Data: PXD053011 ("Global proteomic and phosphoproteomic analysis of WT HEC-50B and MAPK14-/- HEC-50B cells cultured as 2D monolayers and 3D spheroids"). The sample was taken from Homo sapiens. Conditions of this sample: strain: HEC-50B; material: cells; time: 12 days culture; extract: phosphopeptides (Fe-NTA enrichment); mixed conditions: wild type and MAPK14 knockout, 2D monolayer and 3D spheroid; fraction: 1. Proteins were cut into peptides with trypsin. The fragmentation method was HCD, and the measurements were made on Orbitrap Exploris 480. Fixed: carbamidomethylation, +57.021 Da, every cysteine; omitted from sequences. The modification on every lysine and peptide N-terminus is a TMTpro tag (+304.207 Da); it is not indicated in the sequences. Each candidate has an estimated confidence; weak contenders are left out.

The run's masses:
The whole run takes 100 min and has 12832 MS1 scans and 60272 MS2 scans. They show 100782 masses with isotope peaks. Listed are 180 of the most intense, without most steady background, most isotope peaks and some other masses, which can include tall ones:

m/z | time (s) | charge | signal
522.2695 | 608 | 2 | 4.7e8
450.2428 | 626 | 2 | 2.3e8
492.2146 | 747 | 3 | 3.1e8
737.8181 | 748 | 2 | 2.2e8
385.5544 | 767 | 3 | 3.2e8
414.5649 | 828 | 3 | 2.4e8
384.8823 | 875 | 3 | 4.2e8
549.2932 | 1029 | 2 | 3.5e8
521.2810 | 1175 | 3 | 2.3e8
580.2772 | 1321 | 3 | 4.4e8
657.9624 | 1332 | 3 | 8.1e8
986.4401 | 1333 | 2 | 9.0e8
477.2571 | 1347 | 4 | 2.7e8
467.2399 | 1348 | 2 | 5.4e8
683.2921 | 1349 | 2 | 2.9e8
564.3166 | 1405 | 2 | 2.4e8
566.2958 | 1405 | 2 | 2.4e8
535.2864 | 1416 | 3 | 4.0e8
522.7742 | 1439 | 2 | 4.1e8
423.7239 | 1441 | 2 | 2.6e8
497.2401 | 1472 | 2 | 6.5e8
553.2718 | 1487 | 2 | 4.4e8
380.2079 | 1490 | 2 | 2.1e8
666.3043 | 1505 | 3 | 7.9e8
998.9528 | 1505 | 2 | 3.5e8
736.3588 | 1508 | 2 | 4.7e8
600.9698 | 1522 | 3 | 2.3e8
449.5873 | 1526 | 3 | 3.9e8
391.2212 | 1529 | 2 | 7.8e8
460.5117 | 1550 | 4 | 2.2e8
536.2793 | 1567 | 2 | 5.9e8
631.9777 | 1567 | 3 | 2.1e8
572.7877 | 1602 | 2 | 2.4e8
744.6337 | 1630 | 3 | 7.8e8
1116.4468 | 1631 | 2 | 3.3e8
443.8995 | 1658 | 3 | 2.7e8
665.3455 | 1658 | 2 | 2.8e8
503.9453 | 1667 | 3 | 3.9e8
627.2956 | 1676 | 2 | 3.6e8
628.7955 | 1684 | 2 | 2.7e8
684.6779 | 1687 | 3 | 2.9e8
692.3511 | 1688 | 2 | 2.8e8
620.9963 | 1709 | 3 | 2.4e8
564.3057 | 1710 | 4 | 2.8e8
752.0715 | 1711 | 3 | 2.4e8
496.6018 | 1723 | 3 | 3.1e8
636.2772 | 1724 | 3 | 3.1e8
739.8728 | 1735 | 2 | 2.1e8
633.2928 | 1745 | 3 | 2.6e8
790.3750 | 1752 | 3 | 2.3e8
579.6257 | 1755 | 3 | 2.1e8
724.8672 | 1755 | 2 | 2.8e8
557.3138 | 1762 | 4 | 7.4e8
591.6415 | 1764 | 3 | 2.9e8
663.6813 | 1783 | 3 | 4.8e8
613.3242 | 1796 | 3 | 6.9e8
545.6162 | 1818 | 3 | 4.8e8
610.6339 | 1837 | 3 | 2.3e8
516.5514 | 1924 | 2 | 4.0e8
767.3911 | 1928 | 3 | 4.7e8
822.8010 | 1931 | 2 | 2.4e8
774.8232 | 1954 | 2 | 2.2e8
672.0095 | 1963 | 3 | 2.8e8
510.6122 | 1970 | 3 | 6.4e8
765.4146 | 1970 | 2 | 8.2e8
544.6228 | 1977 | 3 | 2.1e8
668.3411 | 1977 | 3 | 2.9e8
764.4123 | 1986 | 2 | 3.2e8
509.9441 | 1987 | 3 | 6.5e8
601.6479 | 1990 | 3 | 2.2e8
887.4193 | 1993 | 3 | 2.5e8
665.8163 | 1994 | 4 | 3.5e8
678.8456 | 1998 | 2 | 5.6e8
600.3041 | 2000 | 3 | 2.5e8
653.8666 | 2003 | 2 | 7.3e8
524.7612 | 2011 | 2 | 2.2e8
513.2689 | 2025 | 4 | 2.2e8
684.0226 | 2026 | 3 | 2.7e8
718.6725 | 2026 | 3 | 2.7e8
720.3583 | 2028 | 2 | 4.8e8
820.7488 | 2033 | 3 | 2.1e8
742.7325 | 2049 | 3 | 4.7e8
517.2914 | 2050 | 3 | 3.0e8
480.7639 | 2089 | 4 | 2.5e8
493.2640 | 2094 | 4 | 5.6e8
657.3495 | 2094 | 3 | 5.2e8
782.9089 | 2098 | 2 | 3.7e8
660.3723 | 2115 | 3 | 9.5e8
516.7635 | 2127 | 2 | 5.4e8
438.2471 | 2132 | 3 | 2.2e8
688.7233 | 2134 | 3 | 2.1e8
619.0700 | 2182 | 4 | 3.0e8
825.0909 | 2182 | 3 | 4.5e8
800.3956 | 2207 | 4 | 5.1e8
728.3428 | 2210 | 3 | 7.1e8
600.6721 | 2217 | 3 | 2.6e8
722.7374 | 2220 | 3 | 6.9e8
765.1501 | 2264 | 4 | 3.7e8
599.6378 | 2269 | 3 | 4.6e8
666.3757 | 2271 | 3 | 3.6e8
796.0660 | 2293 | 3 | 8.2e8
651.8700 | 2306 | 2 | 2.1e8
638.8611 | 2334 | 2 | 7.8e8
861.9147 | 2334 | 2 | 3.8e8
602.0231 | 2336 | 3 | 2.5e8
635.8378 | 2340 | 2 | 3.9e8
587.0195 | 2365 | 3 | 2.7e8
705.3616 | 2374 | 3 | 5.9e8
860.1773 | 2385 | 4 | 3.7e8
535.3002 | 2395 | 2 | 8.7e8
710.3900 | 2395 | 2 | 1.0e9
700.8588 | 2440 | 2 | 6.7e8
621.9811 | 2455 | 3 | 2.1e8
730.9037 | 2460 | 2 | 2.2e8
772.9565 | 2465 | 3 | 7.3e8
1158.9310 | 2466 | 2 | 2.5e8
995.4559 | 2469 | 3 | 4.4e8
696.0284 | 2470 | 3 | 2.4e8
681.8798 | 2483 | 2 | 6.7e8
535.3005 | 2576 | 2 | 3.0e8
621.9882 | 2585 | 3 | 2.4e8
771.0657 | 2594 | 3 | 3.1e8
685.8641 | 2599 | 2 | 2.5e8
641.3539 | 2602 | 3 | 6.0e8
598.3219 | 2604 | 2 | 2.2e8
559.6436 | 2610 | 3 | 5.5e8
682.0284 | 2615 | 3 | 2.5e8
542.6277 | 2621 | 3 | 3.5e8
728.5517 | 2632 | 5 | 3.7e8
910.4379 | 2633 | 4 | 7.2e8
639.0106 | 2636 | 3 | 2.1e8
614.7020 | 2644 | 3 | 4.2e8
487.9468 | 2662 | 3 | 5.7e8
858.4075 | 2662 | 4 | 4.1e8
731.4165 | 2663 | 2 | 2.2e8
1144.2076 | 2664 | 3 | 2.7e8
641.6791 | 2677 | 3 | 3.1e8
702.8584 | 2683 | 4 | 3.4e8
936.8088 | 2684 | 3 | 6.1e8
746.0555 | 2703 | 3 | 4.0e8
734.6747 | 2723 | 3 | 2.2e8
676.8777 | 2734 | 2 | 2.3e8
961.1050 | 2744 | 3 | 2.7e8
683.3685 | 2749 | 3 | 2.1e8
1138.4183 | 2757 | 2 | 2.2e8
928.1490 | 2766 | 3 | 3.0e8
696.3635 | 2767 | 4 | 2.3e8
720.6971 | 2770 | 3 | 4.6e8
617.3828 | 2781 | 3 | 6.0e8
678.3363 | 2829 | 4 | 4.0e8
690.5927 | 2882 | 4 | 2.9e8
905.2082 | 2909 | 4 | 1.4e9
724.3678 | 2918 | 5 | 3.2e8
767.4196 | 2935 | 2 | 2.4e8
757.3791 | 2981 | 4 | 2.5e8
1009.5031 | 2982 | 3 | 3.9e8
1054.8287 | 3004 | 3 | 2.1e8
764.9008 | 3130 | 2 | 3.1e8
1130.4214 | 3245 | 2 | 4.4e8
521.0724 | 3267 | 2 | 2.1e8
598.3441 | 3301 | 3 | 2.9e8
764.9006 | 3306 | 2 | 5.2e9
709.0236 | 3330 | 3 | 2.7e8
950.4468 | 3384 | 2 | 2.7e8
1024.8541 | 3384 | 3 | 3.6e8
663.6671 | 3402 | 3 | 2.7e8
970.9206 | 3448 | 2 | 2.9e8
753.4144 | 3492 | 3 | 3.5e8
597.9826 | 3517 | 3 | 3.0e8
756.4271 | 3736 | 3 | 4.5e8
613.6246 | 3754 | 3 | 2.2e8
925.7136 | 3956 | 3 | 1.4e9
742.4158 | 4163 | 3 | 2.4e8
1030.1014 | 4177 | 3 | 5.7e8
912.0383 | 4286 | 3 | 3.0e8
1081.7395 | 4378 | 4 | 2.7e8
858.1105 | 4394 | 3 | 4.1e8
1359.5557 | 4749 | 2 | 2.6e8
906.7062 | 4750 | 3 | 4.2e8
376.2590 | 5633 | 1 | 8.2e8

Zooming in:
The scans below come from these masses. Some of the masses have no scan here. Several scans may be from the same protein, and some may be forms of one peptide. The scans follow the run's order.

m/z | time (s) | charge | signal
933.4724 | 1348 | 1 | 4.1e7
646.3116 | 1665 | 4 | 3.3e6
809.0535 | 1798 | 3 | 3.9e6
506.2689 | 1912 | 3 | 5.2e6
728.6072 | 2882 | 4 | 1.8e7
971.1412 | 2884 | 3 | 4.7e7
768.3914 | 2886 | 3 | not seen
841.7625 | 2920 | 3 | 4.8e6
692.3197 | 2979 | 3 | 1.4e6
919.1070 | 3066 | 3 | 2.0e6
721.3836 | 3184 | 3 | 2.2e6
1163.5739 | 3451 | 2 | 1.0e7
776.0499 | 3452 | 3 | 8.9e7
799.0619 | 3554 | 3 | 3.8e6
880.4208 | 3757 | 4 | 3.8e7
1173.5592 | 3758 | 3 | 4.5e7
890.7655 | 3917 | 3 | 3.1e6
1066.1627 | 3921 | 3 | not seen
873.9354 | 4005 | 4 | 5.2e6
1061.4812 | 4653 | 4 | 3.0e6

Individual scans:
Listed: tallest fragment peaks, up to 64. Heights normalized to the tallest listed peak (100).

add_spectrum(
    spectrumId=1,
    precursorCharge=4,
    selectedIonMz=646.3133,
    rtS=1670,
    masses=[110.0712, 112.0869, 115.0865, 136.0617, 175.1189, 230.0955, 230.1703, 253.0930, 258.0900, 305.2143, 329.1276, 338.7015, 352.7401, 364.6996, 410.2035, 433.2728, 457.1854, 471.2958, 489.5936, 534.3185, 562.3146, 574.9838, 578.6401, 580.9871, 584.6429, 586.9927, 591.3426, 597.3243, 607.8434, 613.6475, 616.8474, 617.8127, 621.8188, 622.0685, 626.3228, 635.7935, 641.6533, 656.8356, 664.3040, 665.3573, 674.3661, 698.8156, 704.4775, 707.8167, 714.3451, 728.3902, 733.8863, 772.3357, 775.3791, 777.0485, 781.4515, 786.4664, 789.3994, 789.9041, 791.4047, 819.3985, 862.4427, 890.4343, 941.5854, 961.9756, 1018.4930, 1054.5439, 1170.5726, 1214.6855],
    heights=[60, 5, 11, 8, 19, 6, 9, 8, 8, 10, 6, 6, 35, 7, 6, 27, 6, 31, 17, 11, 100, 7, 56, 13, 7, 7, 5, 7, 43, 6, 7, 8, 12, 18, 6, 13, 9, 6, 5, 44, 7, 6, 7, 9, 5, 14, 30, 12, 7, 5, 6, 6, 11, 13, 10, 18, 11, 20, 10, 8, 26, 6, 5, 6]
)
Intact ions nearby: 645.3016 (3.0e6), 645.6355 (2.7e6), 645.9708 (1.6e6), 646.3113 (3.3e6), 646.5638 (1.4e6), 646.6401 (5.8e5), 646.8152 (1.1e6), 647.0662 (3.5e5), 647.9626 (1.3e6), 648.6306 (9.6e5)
Explained peaks: 110.0712: immonium H; 112.0869: immonium R-NH3; 175.1189: y1; 230.0955: int(PC-CO); 253.0930: int(HN[+0.9840]); 258.0900: int(PC); 305.2143: tag ion; 329.1276: int(PCA); 352.7401: y3^2; 433.2728: b1; 457.1854: int(PCAQ); 471.2958: y6-H3PO4^2; 534.3185: a2; 562.3146: b2; 607.8434: y9-H3PO4^2; 621.8188: parent-H3PO4^4; 622.0685: parent-H3PO4^4+i; 635.7935: b8^2; 656.8356: y9^2; 664.3040: b9^2; 665.3573: y10-H3PO4^2; 698.8156: b10-H2O^2; 704.4775: y3; 707.8167: b10^2; 714.3451: y10^2; 733.8863: y11-H3PO4^2; 772.3357: b11^2; 791.4047: a4; 819.3985: b4; 862.4427: a5; 890.4343: b5; 941.5854: y6-H3PO4; 961.9756: y15-H3PO4^2; 1018.4930: b6; 1214.6855: y9-H3PO4
Candidates:
1) QEPCAQHN[+0.9840]GSEPAS[+79.9663]PKR - fairly confident, 85%
2) another sequence or form - doubtful, 15%
Source protein: NAD-dependent protein deacylase sirtuin-6 (SIRT6, Q8N6T7)

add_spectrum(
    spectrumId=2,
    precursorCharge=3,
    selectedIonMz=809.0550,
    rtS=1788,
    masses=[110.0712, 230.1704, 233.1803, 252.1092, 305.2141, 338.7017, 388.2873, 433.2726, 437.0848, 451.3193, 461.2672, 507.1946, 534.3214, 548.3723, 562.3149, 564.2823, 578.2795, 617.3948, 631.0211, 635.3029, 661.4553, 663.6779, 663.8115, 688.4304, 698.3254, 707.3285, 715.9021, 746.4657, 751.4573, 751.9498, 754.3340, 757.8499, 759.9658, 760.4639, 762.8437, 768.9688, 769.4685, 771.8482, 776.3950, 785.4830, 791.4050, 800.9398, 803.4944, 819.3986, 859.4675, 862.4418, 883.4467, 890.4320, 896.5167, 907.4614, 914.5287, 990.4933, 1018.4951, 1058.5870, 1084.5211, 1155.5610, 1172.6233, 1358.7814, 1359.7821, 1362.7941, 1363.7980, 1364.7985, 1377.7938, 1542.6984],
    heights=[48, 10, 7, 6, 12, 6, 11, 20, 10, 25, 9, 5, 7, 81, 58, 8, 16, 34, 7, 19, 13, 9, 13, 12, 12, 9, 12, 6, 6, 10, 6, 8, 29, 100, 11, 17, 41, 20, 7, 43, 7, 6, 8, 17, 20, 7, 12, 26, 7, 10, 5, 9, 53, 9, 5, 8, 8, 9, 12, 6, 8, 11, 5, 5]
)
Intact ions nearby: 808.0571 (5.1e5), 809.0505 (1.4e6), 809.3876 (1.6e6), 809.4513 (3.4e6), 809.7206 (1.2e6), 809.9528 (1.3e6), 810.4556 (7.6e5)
Relative to scan 1, this peptide measures about 157.08 Da lighter. The peaks in common include scan 1's b1, b2, b4, b5 and b6.
Explained peaks: 110.0712: immonium H; 252.1092: int(HN); 305.2141: tag ion; 433.2726: b1; 451.3193: y1; 534.3214: a2; 548.3723: y2; 562.3149: b2; 578.2795: b7^2; 617.3948: y3-H3PO4; 635.3029: b8^2; 663.8115: b9^2; 688.4304: y4-H3PO4; 698.3254: b10-H2O^2; 707.3285: b10^2; 762.8437: b11-H2O^2; 771.8482: b11^2; 776.3950: parent-H3PO4^3; 785.4830: y5-H3PO4; 791.4050: a4; 819.3986: b4; 862.4418: a5; 890.4320: b5; 914.5287: y6-H3PO4; 990.4933: a6; 1018.4951: b6; 1058.5870: y8-H3PO4; 1155.5610: b7; 1172.6233: y9-H3PO4; 1542.6984: b11
Candidates:
1) QEPCAQHNGSEPAS[+79.9663]PK - confident, 99%
Source protein: NAD-dependent protein deacylase sirtuin-6 (SIRT6, Q8N6T7)

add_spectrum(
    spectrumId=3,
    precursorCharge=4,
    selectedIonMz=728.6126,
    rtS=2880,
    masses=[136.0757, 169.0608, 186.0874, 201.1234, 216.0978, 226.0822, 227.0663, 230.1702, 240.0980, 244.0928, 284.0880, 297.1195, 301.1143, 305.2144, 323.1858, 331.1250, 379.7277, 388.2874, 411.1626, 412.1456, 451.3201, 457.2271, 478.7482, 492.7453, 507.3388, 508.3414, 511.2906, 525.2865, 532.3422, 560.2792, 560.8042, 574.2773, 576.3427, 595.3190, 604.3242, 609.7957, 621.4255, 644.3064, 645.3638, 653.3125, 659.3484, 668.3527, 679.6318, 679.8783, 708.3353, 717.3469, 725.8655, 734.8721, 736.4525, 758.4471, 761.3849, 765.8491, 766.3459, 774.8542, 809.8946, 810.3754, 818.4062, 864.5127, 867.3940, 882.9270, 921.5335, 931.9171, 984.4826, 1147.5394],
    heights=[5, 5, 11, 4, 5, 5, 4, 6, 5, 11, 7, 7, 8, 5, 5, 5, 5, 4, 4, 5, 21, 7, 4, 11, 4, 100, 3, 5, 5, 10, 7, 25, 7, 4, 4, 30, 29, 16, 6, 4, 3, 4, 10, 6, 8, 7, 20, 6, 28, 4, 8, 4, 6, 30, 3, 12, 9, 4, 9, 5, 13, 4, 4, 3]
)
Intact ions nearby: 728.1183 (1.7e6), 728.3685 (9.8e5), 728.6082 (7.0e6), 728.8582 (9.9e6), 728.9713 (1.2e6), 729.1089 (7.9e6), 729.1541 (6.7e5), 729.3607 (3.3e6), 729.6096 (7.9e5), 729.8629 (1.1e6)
Explained peaks: 136.0757: immonium Y; 186.0874: int(AN); 216.0978: int(SQ); 244.0928: int(QD); 301.1143: int(DAN); 305.2144: tag ion; 323.1858: b3-H3PO4^2; 331.1250: int(SQD); 379.7277: b4-H3PO4^2; 451.3201: y1; 457.2271: b5^2; 492.7453: b6^2; 508.3414: y2; 525.2865: b7-H3PO4^2; 560.8042: b8-H3PO4^2; 574.2773: b7^2; 576.3427: b2; 604.3242: b9-H3PO4^2; 609.7957: b8^2; 621.4255: y3; 644.3064: b9-H2O^2; 645.3638: b3-H3PO4; 653.3125: b9^2; 668.3527: b10-H3PO4^2; 708.3353: b10-H2O^2; 717.3469: b10^2; 725.8655: b11-H3PO4^2; 736.4525: y4; 758.4471: b4-H3PO4; 761.3849: b12-H3PO4^2; 765.8491: b11-H2O^2; 766.3459: b11-NH3^2; 774.8542: b11^2; 810.3754: b12^2; 818.4062: b13-H3PO4^2; 864.5127: y5; 867.3940: b13^2; 921.5335: y6; 931.9171: b14^2; 984.4826: b6; 1147.5394: b7
Candidates:
1) RDS[+79.9663]LGAYASQDANEQGQDLGK - fairly confident, 90%
Source protein: 182 kDa tankyrase-1-binding protein (TNKS1BP1, Q9C0C2)

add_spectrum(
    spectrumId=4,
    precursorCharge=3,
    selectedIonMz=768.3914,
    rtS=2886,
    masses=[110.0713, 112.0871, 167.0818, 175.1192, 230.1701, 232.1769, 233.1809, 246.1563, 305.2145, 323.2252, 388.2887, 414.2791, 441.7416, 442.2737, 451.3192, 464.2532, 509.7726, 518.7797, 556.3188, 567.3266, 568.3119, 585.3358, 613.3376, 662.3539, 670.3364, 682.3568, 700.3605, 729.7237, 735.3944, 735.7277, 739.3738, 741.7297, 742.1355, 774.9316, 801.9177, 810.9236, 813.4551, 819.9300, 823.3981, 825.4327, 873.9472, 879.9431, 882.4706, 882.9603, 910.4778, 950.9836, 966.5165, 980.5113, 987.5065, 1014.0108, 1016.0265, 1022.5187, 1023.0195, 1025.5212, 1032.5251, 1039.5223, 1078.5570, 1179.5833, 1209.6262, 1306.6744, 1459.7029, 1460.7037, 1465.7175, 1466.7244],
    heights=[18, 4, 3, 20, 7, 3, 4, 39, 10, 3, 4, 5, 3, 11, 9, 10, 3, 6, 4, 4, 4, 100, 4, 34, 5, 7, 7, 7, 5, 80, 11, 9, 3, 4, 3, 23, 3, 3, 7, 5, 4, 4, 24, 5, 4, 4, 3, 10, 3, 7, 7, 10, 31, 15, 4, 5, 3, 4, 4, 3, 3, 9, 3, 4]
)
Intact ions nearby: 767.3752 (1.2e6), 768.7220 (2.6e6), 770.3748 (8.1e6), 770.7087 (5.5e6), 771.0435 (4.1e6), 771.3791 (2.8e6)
Explained peaks: 110.0713: immonium H; 112.0871: immonium R-NH3; 175.1192: y1; 246.1563: y2; 305.2145: tag ion; 414.2791: a1; 441.7416: b6-H3PO4^2; 442.2737: b1; 464.2532: y8^2; 518.7797: b8-H3PO4^2; 556.3188: b2; 567.3266: y5-H2O; 568.3119: y5-NH3; 585.3358: y5; 613.3376: b3; 662.3539: y12^2; 682.3568: b4-H2O; 735.7277: parent-H3PO4^3; 810.9236: b13-H3PO4^2; 813.4551: b5; 825.4327: y16-H3PO4^2; 882.4706: b6-H3PO4; 910.4778: y8-NH3; 980.5113: b16-H3PO4^2; 1016.0265: b17-H3PO4^2; 1039.5223: y9-NH3; 1209.6262: y11-NH3; 1306.6744: y12-NH3
Candidates:
1) HNGSLS[+79.9663]PGLEARDPLEAR - leaning, 70%
2) HNGS[+79.9663]LSPGLEARDPLEAR - doubtful, 20%
The site of the modification is ambiguous.
Source protein: 182 kDa tankyrase-1-binding protein (TNKS1BP1, Q9C0C2)

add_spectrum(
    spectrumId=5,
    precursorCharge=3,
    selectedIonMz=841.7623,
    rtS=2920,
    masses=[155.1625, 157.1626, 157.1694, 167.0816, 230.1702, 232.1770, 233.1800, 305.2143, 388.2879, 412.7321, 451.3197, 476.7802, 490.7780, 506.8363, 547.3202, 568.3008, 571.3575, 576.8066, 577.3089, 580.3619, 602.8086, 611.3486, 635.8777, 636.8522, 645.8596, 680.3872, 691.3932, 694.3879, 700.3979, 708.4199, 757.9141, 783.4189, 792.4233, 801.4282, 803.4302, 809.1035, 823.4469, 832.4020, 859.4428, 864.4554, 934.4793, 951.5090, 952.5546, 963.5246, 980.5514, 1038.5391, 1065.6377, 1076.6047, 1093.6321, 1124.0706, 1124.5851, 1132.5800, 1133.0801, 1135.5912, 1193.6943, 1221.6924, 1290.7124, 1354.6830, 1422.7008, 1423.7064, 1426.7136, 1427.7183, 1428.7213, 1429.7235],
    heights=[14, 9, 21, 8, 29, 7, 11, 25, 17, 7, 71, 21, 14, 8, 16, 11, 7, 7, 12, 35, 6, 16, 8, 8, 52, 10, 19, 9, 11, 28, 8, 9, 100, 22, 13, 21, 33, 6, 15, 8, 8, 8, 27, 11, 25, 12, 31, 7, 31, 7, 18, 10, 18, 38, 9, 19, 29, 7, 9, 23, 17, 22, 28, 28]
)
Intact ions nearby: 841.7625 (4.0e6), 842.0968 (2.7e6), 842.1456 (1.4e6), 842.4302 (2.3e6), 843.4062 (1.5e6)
Explained peaks: 305.2143: tag ion; 412.7321: b4^2; 451.3197: y1; 490.7780: b6^2; 547.3202: b7^2; 568.3008: y7^2; 580.3619: y2; 602.8086: y8-H3PO4^2; 611.3486: b8^2; 645.8596: b9-H3PO4^2; 691.3932: y3-NH3; 694.3879: b10-H3PO4^2; 708.4199: y3; 801.4282: y12-H3PO4^2; 809.1035: parent-H3PO4^3; 823.4469: y4; 859.4428: b13-H3PO4^2; 864.4554: b5-NH3; 934.4793: y5-NH3; 951.5090: y5; 952.5546: a6; 963.5246: b6-NH3; 980.5514: b6; 1038.5391: y6; 1065.6377: a7; 1076.6047: b7-NH3; 1093.6321: b7; 1135.5912: y7; 1193.6943: a8; 1221.6924: b8; 1290.7124: b9-H3PO4
Candidates:
1) RFSEGVLQS[+79.9663]PSQDQEK - confident, 99%
Source protein: 182 kDa tankyrase-1-binding protein (TNKS1BP1, Q9C0C2)

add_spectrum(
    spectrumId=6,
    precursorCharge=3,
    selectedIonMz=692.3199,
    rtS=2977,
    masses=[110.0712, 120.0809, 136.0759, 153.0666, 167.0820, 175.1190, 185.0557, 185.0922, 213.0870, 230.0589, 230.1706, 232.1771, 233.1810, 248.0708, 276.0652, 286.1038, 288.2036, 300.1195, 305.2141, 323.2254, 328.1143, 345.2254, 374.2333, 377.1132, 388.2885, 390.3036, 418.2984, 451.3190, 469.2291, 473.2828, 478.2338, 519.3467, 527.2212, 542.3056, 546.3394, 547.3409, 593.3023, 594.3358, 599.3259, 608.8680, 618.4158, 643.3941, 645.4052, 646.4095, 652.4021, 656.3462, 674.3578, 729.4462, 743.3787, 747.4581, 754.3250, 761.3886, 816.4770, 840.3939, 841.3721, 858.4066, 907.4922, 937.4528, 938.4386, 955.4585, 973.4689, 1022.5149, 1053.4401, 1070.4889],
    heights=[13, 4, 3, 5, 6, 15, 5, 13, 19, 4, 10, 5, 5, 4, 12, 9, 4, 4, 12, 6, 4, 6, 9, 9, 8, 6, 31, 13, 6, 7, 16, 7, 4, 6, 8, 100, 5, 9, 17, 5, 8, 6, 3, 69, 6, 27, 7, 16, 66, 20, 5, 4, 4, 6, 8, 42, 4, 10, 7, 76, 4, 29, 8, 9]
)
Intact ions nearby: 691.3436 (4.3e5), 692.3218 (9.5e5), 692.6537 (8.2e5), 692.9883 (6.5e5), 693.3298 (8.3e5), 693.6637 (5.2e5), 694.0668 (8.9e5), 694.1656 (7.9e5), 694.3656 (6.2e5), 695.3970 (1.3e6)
Explained peaks: 175.1190: y1; 185.0922: int(DP-CO); 213.0870: int(DP); 248.0708: int(CD-CO); 276.0652: int(CD); 288.2036: y2; 300.1195: int(PDS); 305.2141: tag ion; 328.1143: int(DPD); 345.2254: y3; 377.1132: int(TCD); 390.3036: a1; 418.2984: b1; 473.2828: y4; 478.2338: y10-H3PO4^2; 519.3467: a2; 527.2212: y10^2; 542.3056: y5-H3PO4; 547.3409: b2; 599.3259: y6-H3PO4; 618.4158: a3; 646.4095: b3; 656.3462: y7-H3PO4; 729.4462: b4-H2O; 743.3787: y8-H3PO4; 747.4581: b4; 754.3250: y7; 858.4066: y9-H3PO4; 907.4922: b5; 955.4585: y10-H3PO4; 1022.5149: b6; 1053.4401: y10; 1070.4889: y11-H3PO4
Candidates:
1) LEVTCDPDSGGS[+79.9663]QGLR - confident, 99%
Source protein: 182 kDa tankyrase-1-binding protein (TNKS1BP1, Q9C0C2)

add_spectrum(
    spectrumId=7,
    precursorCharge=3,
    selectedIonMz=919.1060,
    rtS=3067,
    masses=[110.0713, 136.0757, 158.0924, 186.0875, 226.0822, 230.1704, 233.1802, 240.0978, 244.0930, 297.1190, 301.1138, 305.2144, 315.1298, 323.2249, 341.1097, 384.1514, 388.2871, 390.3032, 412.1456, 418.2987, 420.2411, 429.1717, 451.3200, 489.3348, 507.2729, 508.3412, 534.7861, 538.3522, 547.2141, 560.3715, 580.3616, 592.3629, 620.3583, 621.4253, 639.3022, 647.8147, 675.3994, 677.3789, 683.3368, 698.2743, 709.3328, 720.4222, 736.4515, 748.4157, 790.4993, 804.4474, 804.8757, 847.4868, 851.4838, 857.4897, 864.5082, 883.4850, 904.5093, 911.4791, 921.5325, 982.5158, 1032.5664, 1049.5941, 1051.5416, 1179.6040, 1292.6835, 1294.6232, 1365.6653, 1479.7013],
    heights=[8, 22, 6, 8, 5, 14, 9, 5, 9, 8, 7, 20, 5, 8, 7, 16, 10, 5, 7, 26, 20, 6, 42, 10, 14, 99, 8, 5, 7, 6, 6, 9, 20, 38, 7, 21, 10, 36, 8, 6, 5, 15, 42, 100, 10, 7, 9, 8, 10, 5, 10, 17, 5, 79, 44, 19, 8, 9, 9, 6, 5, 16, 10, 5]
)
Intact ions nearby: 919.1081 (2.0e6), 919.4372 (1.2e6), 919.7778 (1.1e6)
Compared with scan 3, this peptide measures about 156.13 Da lighter. Recurring here: that scan's y1, y2, y3, y4, y5 and y6.
Explained peaks: 136.0757: immonium Y; 158.0924: int(AN-CO); 186.0875: int(AN); 244.0930: int(QD); 301.1138: int(DAN); 305.2144: tag ion; 315.1298: int(QDA); 420.2411: b1; 429.1717: int(QDAN); 451.3200: y1; 507.2729: b2; 508.3412: y2; 592.3629: a3; 620.3583: b3; 621.4253: y3; 677.3789: b4; 720.4222: a5; 736.4515: y4; 748.4157: b5; 847.4868: y5-NH3; 864.5082: y5; 883.4850: a6; 904.5093: y6-NH3; 911.4791: b6; 921.5325: y6; 982.5158: b7; 1032.5664: y7-NH3; 1049.5941: y7; 1051.5416: b8-H3PO4; 1179.6040: b9-H3PO4; 1292.6835: y9; 1294.6232: b10-H3PO4; 1365.6653: b11-H3PO4; 1479.7013: b12-H3PO4
Candidates:
1) DSLGAYAS[+79.9663]QDANEQGQDLGK - confident, 99%
Source protein: 182 kDa tankyrase-1-binding protein (TNKS1BP1, Q9C0C2)

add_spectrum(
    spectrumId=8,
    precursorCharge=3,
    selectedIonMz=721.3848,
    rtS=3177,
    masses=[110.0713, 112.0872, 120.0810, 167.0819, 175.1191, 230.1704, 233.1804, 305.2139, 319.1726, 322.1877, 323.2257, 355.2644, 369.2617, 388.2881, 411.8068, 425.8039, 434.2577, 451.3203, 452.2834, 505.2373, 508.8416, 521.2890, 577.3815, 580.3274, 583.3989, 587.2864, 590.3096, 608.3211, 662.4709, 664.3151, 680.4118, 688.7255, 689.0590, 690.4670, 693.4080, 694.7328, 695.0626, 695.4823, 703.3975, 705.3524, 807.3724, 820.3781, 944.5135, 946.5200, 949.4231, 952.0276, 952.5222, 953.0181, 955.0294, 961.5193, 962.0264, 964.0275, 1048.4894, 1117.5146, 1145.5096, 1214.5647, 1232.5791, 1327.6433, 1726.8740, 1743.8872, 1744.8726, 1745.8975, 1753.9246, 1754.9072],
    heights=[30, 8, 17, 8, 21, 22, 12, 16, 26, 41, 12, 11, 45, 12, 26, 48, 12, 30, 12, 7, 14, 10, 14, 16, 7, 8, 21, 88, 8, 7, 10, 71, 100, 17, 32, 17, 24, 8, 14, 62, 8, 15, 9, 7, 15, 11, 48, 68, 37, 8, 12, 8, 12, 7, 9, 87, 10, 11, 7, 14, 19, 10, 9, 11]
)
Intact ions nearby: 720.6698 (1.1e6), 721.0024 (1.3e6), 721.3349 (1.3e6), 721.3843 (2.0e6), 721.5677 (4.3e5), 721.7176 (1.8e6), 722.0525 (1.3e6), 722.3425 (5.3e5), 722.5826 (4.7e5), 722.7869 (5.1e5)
Explained peaks: 112.0872: immonium R-NH3; 175.1191: y1; 305.2139: tag ion; 319.1726: y3; 369.2617: b1^2; 425.8039: b2^2; 505.2373: y5; 508.8416: b4-H3PO4^2; 680.4118: b7-H3PO4^2; 688.7255: parent-H3PO4^3; 689.0590: parent-H3PO4^3+i; 705.3524: y7; 820.3781: y8; 949.4231: y9; 1048.4894: y10; 1117.5146: y11-H3PO4; 1214.5647: y12-H3PO4; 1327.6433: y13-H3PO4
Candidates:
1) KIPS[+79.9663]VEDSLGEGSR - confident, 99%
Source protein: 182 kDa tankyrase-1-binding protein (TNKS1BP1, Q9C0C2)

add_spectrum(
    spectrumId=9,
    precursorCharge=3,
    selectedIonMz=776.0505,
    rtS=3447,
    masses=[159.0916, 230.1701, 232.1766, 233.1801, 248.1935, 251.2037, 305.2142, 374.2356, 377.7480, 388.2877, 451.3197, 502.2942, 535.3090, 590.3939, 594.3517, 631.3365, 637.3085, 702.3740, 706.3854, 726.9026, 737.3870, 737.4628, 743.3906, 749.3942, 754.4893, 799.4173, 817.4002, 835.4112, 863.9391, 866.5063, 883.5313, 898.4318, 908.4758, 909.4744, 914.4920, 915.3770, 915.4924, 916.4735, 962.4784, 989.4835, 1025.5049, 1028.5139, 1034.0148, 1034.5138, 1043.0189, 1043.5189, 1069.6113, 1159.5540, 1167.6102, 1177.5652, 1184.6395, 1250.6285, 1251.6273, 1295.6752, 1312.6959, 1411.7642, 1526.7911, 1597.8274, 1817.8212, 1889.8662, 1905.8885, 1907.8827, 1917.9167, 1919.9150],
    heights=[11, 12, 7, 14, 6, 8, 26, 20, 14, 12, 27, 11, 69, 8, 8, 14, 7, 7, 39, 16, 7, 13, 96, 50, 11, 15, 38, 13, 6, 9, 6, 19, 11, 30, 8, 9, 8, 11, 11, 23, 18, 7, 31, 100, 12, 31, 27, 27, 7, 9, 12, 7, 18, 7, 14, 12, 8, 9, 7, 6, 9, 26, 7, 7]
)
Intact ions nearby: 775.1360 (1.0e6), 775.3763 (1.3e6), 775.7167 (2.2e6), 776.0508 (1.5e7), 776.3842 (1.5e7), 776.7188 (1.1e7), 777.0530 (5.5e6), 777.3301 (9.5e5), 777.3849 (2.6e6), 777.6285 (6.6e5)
Explained peaks: 159.0916: immonium W; 305.2142: tag ion; 377.7480: y3^2; 451.3197: y1; 502.2942: b2-H3PO4; 535.3090: y5^2; 590.3939: y2-NH3; 631.3365: b3-H3PO4; 702.3740: b4-H3PO4; 706.3854: y8^2; 737.4628: y3-NH3; 743.3906: parent-H3PO4^3; 754.4893: y3; 799.4173: y10^2; 817.4002: b5-H3PO4; 863.9391: y11^2; 866.5063: y4-NH3; 883.5313: y4; 915.3770: b5; 916.4735: b6-H3PO4; 1069.6113: y5; 1159.5540: b8-H3PO4; 1167.6102: y6-NH3; 1184.6395: y6; 1295.6752: y7-NH3; 1312.6959: y7; 1411.7642: y8; 1526.7911: y9; 1597.8274: y10
Candidates:
1) S[+79.9663]QEADVQDWEFRK - confident, 99%
Source protein: 182 kDa tankyrase-1-binding protein (TNKS1BP1, Q9C0C2)

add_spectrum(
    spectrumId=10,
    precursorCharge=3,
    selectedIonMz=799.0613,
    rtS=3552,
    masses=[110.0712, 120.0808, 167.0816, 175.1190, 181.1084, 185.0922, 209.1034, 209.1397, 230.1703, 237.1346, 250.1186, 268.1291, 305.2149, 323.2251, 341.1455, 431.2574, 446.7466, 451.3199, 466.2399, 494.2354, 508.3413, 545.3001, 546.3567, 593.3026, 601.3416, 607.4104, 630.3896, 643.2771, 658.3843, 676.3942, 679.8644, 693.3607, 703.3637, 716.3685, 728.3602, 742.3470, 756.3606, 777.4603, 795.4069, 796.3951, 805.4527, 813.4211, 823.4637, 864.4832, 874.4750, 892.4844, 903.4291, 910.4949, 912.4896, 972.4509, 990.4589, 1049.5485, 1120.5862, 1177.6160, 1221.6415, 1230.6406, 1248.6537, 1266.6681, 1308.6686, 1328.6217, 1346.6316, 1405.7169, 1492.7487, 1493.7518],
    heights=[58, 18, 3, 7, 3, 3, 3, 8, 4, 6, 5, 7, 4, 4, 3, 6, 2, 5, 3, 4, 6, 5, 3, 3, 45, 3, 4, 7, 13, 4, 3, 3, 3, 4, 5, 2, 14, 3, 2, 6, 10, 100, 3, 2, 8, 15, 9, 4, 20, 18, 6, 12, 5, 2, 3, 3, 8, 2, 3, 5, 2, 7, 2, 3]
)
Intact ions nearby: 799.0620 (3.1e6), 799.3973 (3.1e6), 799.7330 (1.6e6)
Explained peaks: 110.0712: immonium H; 120.0808: immonium F; 167.0816: int(SP-H2O); 175.1190: y1; 181.1084: int(AH-CO); 185.0922: int(SP); 209.1034: int(AH); 209.1397: int(HV-CO); 237.1346: int(HV); 305.2149: tag ion; 341.1455: int(PDGA); 431.2574: b2-H3PO4; 494.2354: int(PSTAH); 545.3001: b4-H3PO4; 593.3026: int(PSTAHV); 601.3416: y6; 643.2771: b4; 658.3843: b5-H3PO4; 693.3607: b12-H3PO4^2; 703.3637: y14^2; 716.3685: y7; 742.3470: b12^2; 756.3606: b5; 795.4069: y8-H2O; 796.3951: y8-NH3; 805.4527: b6-H3PO4; 813.4211: y8; 892.4844: b7-H3PO4; 903.4291: b6; 912.4896: y9; 972.4509: b7-H2O; 990.4589: b7; 1049.5485: y10; 1120.5862: y11; 1177.6160: b10-H3PO4; 1221.6415: y12; 1248.6537: b11-H3PO4; 1308.6686: y13; 1328.6217: b11-H2O; 1346.6316: b11; 1405.7169: y14; 1492.7487: y15; 1493.7518: y15+i
Candidates:
1) GS[+79.9663]GGLFSPSTAHVPDGALGQR - confident, 99%
Source protein: 182 kDa tankyrase-1-binding protein (TNKS1BP1, Q9C0C2)

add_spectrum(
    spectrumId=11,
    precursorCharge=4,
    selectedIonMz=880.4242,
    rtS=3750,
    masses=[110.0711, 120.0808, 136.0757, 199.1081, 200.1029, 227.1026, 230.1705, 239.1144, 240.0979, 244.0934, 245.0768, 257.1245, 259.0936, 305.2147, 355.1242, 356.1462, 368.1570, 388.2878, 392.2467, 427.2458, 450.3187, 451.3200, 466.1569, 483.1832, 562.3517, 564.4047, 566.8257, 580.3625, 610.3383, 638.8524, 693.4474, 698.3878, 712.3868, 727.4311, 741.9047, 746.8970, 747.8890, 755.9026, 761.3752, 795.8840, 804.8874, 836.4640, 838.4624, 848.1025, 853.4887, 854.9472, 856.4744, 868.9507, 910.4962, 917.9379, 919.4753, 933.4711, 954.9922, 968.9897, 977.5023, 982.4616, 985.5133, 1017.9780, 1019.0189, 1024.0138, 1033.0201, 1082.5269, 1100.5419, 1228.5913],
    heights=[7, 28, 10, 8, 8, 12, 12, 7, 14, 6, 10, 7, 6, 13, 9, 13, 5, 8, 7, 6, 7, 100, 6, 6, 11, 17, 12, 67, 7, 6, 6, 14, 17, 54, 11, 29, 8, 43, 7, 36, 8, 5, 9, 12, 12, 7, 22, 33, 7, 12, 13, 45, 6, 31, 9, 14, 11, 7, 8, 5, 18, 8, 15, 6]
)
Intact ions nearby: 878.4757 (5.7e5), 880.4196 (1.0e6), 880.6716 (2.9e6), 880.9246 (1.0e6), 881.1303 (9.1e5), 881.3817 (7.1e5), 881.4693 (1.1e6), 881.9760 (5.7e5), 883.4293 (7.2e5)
Explained peaks: 120.0808: immonium F; 199.1081: int(PE-CO); 200.1029: int(AQ); 227.1026: int(PE); 244.0934: int(QD); 245.0768: int(DE); 257.1245: int(QQ); 259.0936: int(EE); 305.2147: tag ion; 356.1462: int(PEE); 392.2467: b1; 427.2458: b5^2; 451.3200: y1; 562.3517: y2-H2O; 566.8257: b8-H3PO4^2; 580.3625: y2; 610.3383: b9-H3PO4^2; 638.8524: b10-H3PO4^2; 712.3868: b11-H3PO4^2; 727.4311: y3; 755.9026: b12-H3PO4^2; 761.3752: b11^2; 795.8840: b12-H2O^2; 804.8874: b12^2; 836.4640: b5-NH3; 838.4624: y4-H2O; 853.4887: b5; 856.4744: y4; 868.9507: b14-H3PO4^2; 917.9379: b14^2; 933.4711: b15-H3PO4^2; 968.9897: b16-H3PO4^2; 982.4616: b15^2; 985.5133: y5; 1017.9780: b16^2; 1033.0201: b17-H3PO4^2; 1082.5269: y6-H2O; 1100.5419: y6; 1228.5913: y7
Candidates:
1) SFGTRPLS[+79.9663]SGFSPEEAQQQDEEFEK - fairly confident, 90%
2) SFGTRPLSS[+79.9663]GFSPEEAQQQDEEFEK - doubtful, 5%
The site of the modification is ambiguous.
Source protein: 182 kDa tankyrase-1-binding protein (TNKS1BP1, Q9C0C2)

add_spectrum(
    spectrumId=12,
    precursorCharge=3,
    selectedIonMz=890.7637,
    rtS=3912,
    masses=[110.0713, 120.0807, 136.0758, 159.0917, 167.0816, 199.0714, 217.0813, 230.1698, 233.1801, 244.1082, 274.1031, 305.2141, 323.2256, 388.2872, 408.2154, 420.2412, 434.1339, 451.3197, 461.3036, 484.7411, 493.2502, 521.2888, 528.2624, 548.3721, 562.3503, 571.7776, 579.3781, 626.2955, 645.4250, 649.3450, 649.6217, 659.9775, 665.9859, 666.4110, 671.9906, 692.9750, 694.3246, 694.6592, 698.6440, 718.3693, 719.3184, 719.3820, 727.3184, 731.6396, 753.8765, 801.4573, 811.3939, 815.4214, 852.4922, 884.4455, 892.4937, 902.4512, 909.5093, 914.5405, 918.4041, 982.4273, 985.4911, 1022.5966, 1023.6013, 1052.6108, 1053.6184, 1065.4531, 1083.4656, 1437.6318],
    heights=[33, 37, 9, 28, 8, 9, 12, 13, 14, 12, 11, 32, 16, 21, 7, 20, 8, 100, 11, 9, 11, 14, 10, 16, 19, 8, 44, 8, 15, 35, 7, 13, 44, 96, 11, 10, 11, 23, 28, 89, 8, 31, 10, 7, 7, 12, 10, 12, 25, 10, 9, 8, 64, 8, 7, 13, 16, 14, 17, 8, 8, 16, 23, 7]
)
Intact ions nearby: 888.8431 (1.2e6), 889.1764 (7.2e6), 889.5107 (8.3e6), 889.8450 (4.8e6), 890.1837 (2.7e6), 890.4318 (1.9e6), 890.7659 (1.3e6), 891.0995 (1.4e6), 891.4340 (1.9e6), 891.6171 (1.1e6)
Explained peaks: 159.0917: immonium W; 199.0714: int(SE-H2O); 217.0813: int(SE); 244.1082: int(GW); 274.1031: int(SEG); 305.2141: tag ion; 420.2412: b1; 434.1339: int(CSEG); 451.3197: y1; 521.2888: b2; 562.3503: y2-NH3; 579.3781: y2; 649.3450: b3; 666.4110: y3; 718.3693: b4-H3PO4; 815.4214: b5-H3PO4; 852.4922: y4; 902.4512: b6-H3PO4; 909.5093: y5; 982.4273: b6-H2O; 1022.5966: y6; 1023.6013: y6+i; 1083.4656: b7-H2O
Candidates:
1) DTQS[+79.9663]PSTCSEGLLGWSQK with an M+1 precursor - confident, 99%
Source protein: 182 kDa tankyrase-1-binding protein (TNKS1BP1, Q9C0C2)

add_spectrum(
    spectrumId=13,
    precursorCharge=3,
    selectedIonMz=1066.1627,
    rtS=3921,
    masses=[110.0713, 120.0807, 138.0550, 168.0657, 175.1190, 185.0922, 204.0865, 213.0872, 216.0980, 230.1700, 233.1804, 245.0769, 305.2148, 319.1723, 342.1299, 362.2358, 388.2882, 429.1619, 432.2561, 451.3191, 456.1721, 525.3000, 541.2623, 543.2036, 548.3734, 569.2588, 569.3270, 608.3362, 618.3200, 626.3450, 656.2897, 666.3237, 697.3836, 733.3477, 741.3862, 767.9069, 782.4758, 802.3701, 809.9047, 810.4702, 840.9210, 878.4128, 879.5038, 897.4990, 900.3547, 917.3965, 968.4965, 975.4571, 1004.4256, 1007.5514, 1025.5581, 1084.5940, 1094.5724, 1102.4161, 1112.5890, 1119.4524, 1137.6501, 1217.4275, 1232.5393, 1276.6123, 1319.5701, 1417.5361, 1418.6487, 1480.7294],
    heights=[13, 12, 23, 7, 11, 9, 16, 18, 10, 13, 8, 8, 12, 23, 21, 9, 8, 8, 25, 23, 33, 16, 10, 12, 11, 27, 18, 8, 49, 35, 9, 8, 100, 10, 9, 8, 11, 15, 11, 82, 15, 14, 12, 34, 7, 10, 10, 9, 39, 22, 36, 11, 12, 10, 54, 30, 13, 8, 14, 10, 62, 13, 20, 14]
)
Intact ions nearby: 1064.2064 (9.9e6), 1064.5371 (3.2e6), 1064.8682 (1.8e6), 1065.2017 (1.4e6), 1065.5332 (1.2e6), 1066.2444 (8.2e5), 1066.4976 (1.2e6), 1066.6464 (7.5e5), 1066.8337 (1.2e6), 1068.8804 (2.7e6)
Explained peaks: 175.1190: y1; 185.0922: int(SP); 213.0872: int(PD); 216.0980: int(SQ); 245.0769: int(DE); 305.2148: tag ion; 319.1723: y3; 342.1299: int(PDE); 362.2358: b1; 429.1619: int(SPDE); 432.2561: y4; 456.1721: int(PDEN); 525.3000: b2; 569.2588: int(PDENL); 608.3362: b3-H2O; 618.3200: y6; 626.3450: b3; 697.3836: b4; 733.3477: y7; 782.4758: a5; 802.3701: y8-H3PO4; 810.4702: b5; 897.4990: b6; 917.3965: y9-H3PO4; 1004.4256: y10-H3PO4; 1007.5514: b7-H2O; 1025.5581: b7; 1084.5940: a8; 1094.5724: b8-H2O; 1112.5890: b8; 1119.4524: y11-H3PO4; 1217.4275: y11; 1232.5393: y12-H3PO4; 1319.5701: y13-H3PO4; 1417.5361: y13; 1418.6487: y14-H3PO4
Candidates:
1) GYTALSQSPDENLVSLDSDS[+79.9663]DGELGSR - fairly confident, 90%
Source protein: Protein FAM219B (FAM219B, Q5XKK7)

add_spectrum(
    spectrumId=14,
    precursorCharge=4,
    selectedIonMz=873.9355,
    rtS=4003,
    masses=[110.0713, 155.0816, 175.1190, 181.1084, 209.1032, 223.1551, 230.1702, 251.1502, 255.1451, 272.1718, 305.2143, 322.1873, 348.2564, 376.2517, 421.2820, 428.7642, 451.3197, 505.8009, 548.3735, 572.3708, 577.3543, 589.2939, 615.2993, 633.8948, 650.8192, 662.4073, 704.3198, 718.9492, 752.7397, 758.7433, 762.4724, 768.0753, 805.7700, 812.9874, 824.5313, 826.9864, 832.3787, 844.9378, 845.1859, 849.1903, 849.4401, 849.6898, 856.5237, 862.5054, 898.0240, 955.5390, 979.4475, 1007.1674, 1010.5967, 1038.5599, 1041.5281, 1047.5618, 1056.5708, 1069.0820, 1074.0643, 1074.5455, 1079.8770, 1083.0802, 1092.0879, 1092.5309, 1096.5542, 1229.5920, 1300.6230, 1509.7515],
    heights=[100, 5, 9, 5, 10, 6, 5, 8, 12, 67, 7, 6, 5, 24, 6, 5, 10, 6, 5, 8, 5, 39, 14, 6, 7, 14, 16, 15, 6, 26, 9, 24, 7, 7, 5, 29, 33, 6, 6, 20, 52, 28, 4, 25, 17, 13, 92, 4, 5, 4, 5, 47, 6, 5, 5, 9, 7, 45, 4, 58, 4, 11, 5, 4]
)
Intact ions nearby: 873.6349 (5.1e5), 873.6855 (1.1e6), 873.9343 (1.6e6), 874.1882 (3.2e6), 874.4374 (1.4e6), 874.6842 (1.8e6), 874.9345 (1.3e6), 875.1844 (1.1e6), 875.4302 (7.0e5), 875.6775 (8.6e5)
Explained peaks: 110.0713: immonium H; 155.0816: int(PG); 175.1190: y1; 181.1084: int(AH-CO); 209.1032: int(AH); 223.1551: int(HL-CO); 251.1502: int(HL); 255.1451: y2-NH3; 272.1718: y2; 305.2143: tag ion; 322.1873: int(AHL); 348.2564: a1; 376.2517: b1; 421.2820: b5^2; 572.3708: b3; 577.3543: b9^2; 589.2939: y5; 615.2993: y10^2; 633.8948: b10^2; 650.8192: y11^2; 662.4073: b11^2; 704.3198: y6; 718.9492: b12^2; 762.4724: b13^2; 824.5313: b5-NH3; 826.9864: b14^2; 832.3787: y7; 849.1903: parent-H3PO4^4; 849.4401: parent-H3PO4^4+i; 849.6898: parent-H3PO4^4+2i; 862.5054: b15^2; 898.0240: b16^2; 955.5390: b17^2; 979.4475: y8; 1047.5618: b19-H3PO4^2; 1083.0802: b20-H3PO4^2; 1092.5309: y9; 1096.5542: b19^2; 1229.5920: y10; 1300.6230: y11; 1509.7515: y29-H3PO4^2
Candidates:
1) APVIRPGGTLGLSEAADS[+79.9663]DAHLFQDSTEPR with an M+1 precursor - confident, 99%
Source protein: 182 kDa tankyrase-1-binding protein (TNKS1BP1, Q9C0C2)

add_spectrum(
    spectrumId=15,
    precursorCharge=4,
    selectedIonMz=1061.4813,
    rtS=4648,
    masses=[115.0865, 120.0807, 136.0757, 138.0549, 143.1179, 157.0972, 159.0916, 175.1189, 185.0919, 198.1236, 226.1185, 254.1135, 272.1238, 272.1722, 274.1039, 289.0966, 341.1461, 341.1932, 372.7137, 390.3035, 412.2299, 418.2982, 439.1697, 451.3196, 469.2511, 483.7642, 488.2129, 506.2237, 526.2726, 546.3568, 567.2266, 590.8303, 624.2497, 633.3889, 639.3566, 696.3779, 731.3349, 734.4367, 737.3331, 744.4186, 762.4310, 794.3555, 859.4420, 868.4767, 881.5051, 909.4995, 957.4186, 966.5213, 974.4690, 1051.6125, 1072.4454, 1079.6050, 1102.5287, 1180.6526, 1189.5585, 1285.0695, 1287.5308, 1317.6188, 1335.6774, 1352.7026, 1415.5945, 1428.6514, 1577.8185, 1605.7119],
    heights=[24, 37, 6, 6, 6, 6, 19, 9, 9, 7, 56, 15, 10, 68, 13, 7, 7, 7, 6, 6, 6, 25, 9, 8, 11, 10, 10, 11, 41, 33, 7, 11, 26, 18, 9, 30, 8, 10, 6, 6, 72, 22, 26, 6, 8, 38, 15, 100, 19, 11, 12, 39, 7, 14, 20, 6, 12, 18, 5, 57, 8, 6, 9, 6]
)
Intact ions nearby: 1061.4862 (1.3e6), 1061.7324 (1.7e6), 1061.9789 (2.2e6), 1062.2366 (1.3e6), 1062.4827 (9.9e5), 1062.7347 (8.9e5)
Explained peaks: 120.0807: immonium F; 136.0757: immonium Y; 157.0972: int(PS-CO); 159.0916: immonium W; 175.1189: y1; 185.0919: int(PS); 198.1236: int(PQ-CO); 226.1185: int(PQ); 254.1135: int(PSS-H2O); 272.1238: int(PSS); 272.1722: y2; 274.1039: int(TGD); 289.0966: int(CQ); 341.1461: int(DPQ); 341.1932: y3-H3PO4; 390.3035: a1; 412.2299: y4-H3PO4; 418.2982: b1; 439.1697: y3; 469.2511: y5-H3PO4; 506.2237: int(PSSFS); 526.2726: y6-H3PO4; 546.3568: b2; 567.2266: y5; 624.2497: y6; 633.3889: b3; 639.3566: y7-H3PO4; 696.3779: y8-H3PO4; 734.4367: a4; 737.3331: y7; 744.4186: b4-H2O; 762.4310: b4; 794.3555: y8; 859.4420: y9-H3PO4; 881.5051: a5; 909.4995: b5; 957.4186: y9; 966.5213: b6; 974.4690: y10-H3PO4; 1051.6125: a7; 1072.4454: y10; 1079.6050: b7; 1102.5287: y11-H3PO4; 1180.6526: b8; 1189.5585: y12-H3PO4; 1287.5308: y12; 1317.6188: y14-H3PO4; 1335.6774: b10-NH3; 1352.7026: b10; 1415.5945: y14; 1577.8185: b12; 1605.7119: y16-H3PO4
Candidates:
1) LQSEFGITGDPQPSSFSPSSWCQGASQDYGLGGAS[+79.9663]PR - confident, 99%
Source protein: 182 kDa tankyrase-1-binding protein (TNKS1BP1, Q9C0C2)

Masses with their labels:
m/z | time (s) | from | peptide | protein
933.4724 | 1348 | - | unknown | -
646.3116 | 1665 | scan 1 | QEPCAQHN[+0.9840]GSEPAS[+79.9663]PKR | SIRT6
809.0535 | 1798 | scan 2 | QEPCAQHNGSEPAS[+79.9663]PK | SIRT6
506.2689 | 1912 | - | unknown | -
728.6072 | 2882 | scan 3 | RDS[+79.9663]LGAYASQDANEQGQDLGK | TNKS1BP1
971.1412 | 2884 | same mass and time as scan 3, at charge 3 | RDS[+79.9663]LGAYASQDANEQGQDLGK | TNKS1BP1
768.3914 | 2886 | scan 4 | HNGSLS[+79.9663]PGLEARDPLEAR (site uncertain) | TNKS1BP1
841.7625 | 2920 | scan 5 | RFSEGVLQS[+79.9663]PSQDQEK | TNKS1BP1
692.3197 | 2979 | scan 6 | LEVTCDPDSGGS[+79.9663]QGLR | TNKS1BP1
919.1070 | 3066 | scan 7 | DSLGAYAS[+79.9663]QDANEQGQDLGK | TNKS1BP1
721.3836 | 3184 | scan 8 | KIPS[+79.9663]VEDSLGEGSR | TNKS1BP1
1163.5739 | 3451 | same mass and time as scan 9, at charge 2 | S[+79.9663]QEADVQDWEFRK | TNKS1BP1
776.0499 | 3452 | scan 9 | S[+79.9663]QEADVQDWEFRK | TNKS1BP1
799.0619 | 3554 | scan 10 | GS[+79.9663]GGLFSPSTAHVPDGALGQR | TNKS1BP1
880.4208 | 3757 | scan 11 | SFGTRPLS[+79.9663]SGFSPEEAQQQDEEFEK (site uncertain) | TNKS1BP1
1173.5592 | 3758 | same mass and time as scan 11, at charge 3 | SFGTRPLS[+79.9663]SGFSPEEAQQQDEEFEK (site uncertain) | TNKS1BP1
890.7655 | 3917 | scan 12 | DTQS[+79.9663]PSTCSEGLLGWSQK with an M+1 precursor | TNKS1BP1
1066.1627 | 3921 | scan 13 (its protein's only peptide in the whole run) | GYTALSQSPDENLVSLDSDS[+79.9663]DGELGSR | FAM219B (rests on one peptide)
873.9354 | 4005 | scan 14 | APVIRPGGTLGLSEAADS[+79.9663]DAHLFQDSTEPR with an M+1 precursor | TNKS1BP1
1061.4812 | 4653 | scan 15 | LQSEFGITGDPQPSSFSPSSWCQGASQDYGLGGAS[+79.9663]PR | TNKS1BP1

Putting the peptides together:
- Scans 1 and 2: 2 peptides of NAD-dependent protein deacylase sirtuin-6 (SIRT6, Q8N6T7). These scans cover residues 317-333 of its 355 residues.
- Scans 3, 4, 5, 6, 7, 8, 9, 10, 11, 12, 14 and 15: 12 peptides of 182 kDa tankyrase-1-binding protein (TNKS1BP1, Q9C0C2). These scans cover residues 427-442, 709-726, 728-764, 836-848, 891-911, 976-1014, 1023-1043, 1320-1335, 1380-1397 and 1585-1614 of its 1729 residues.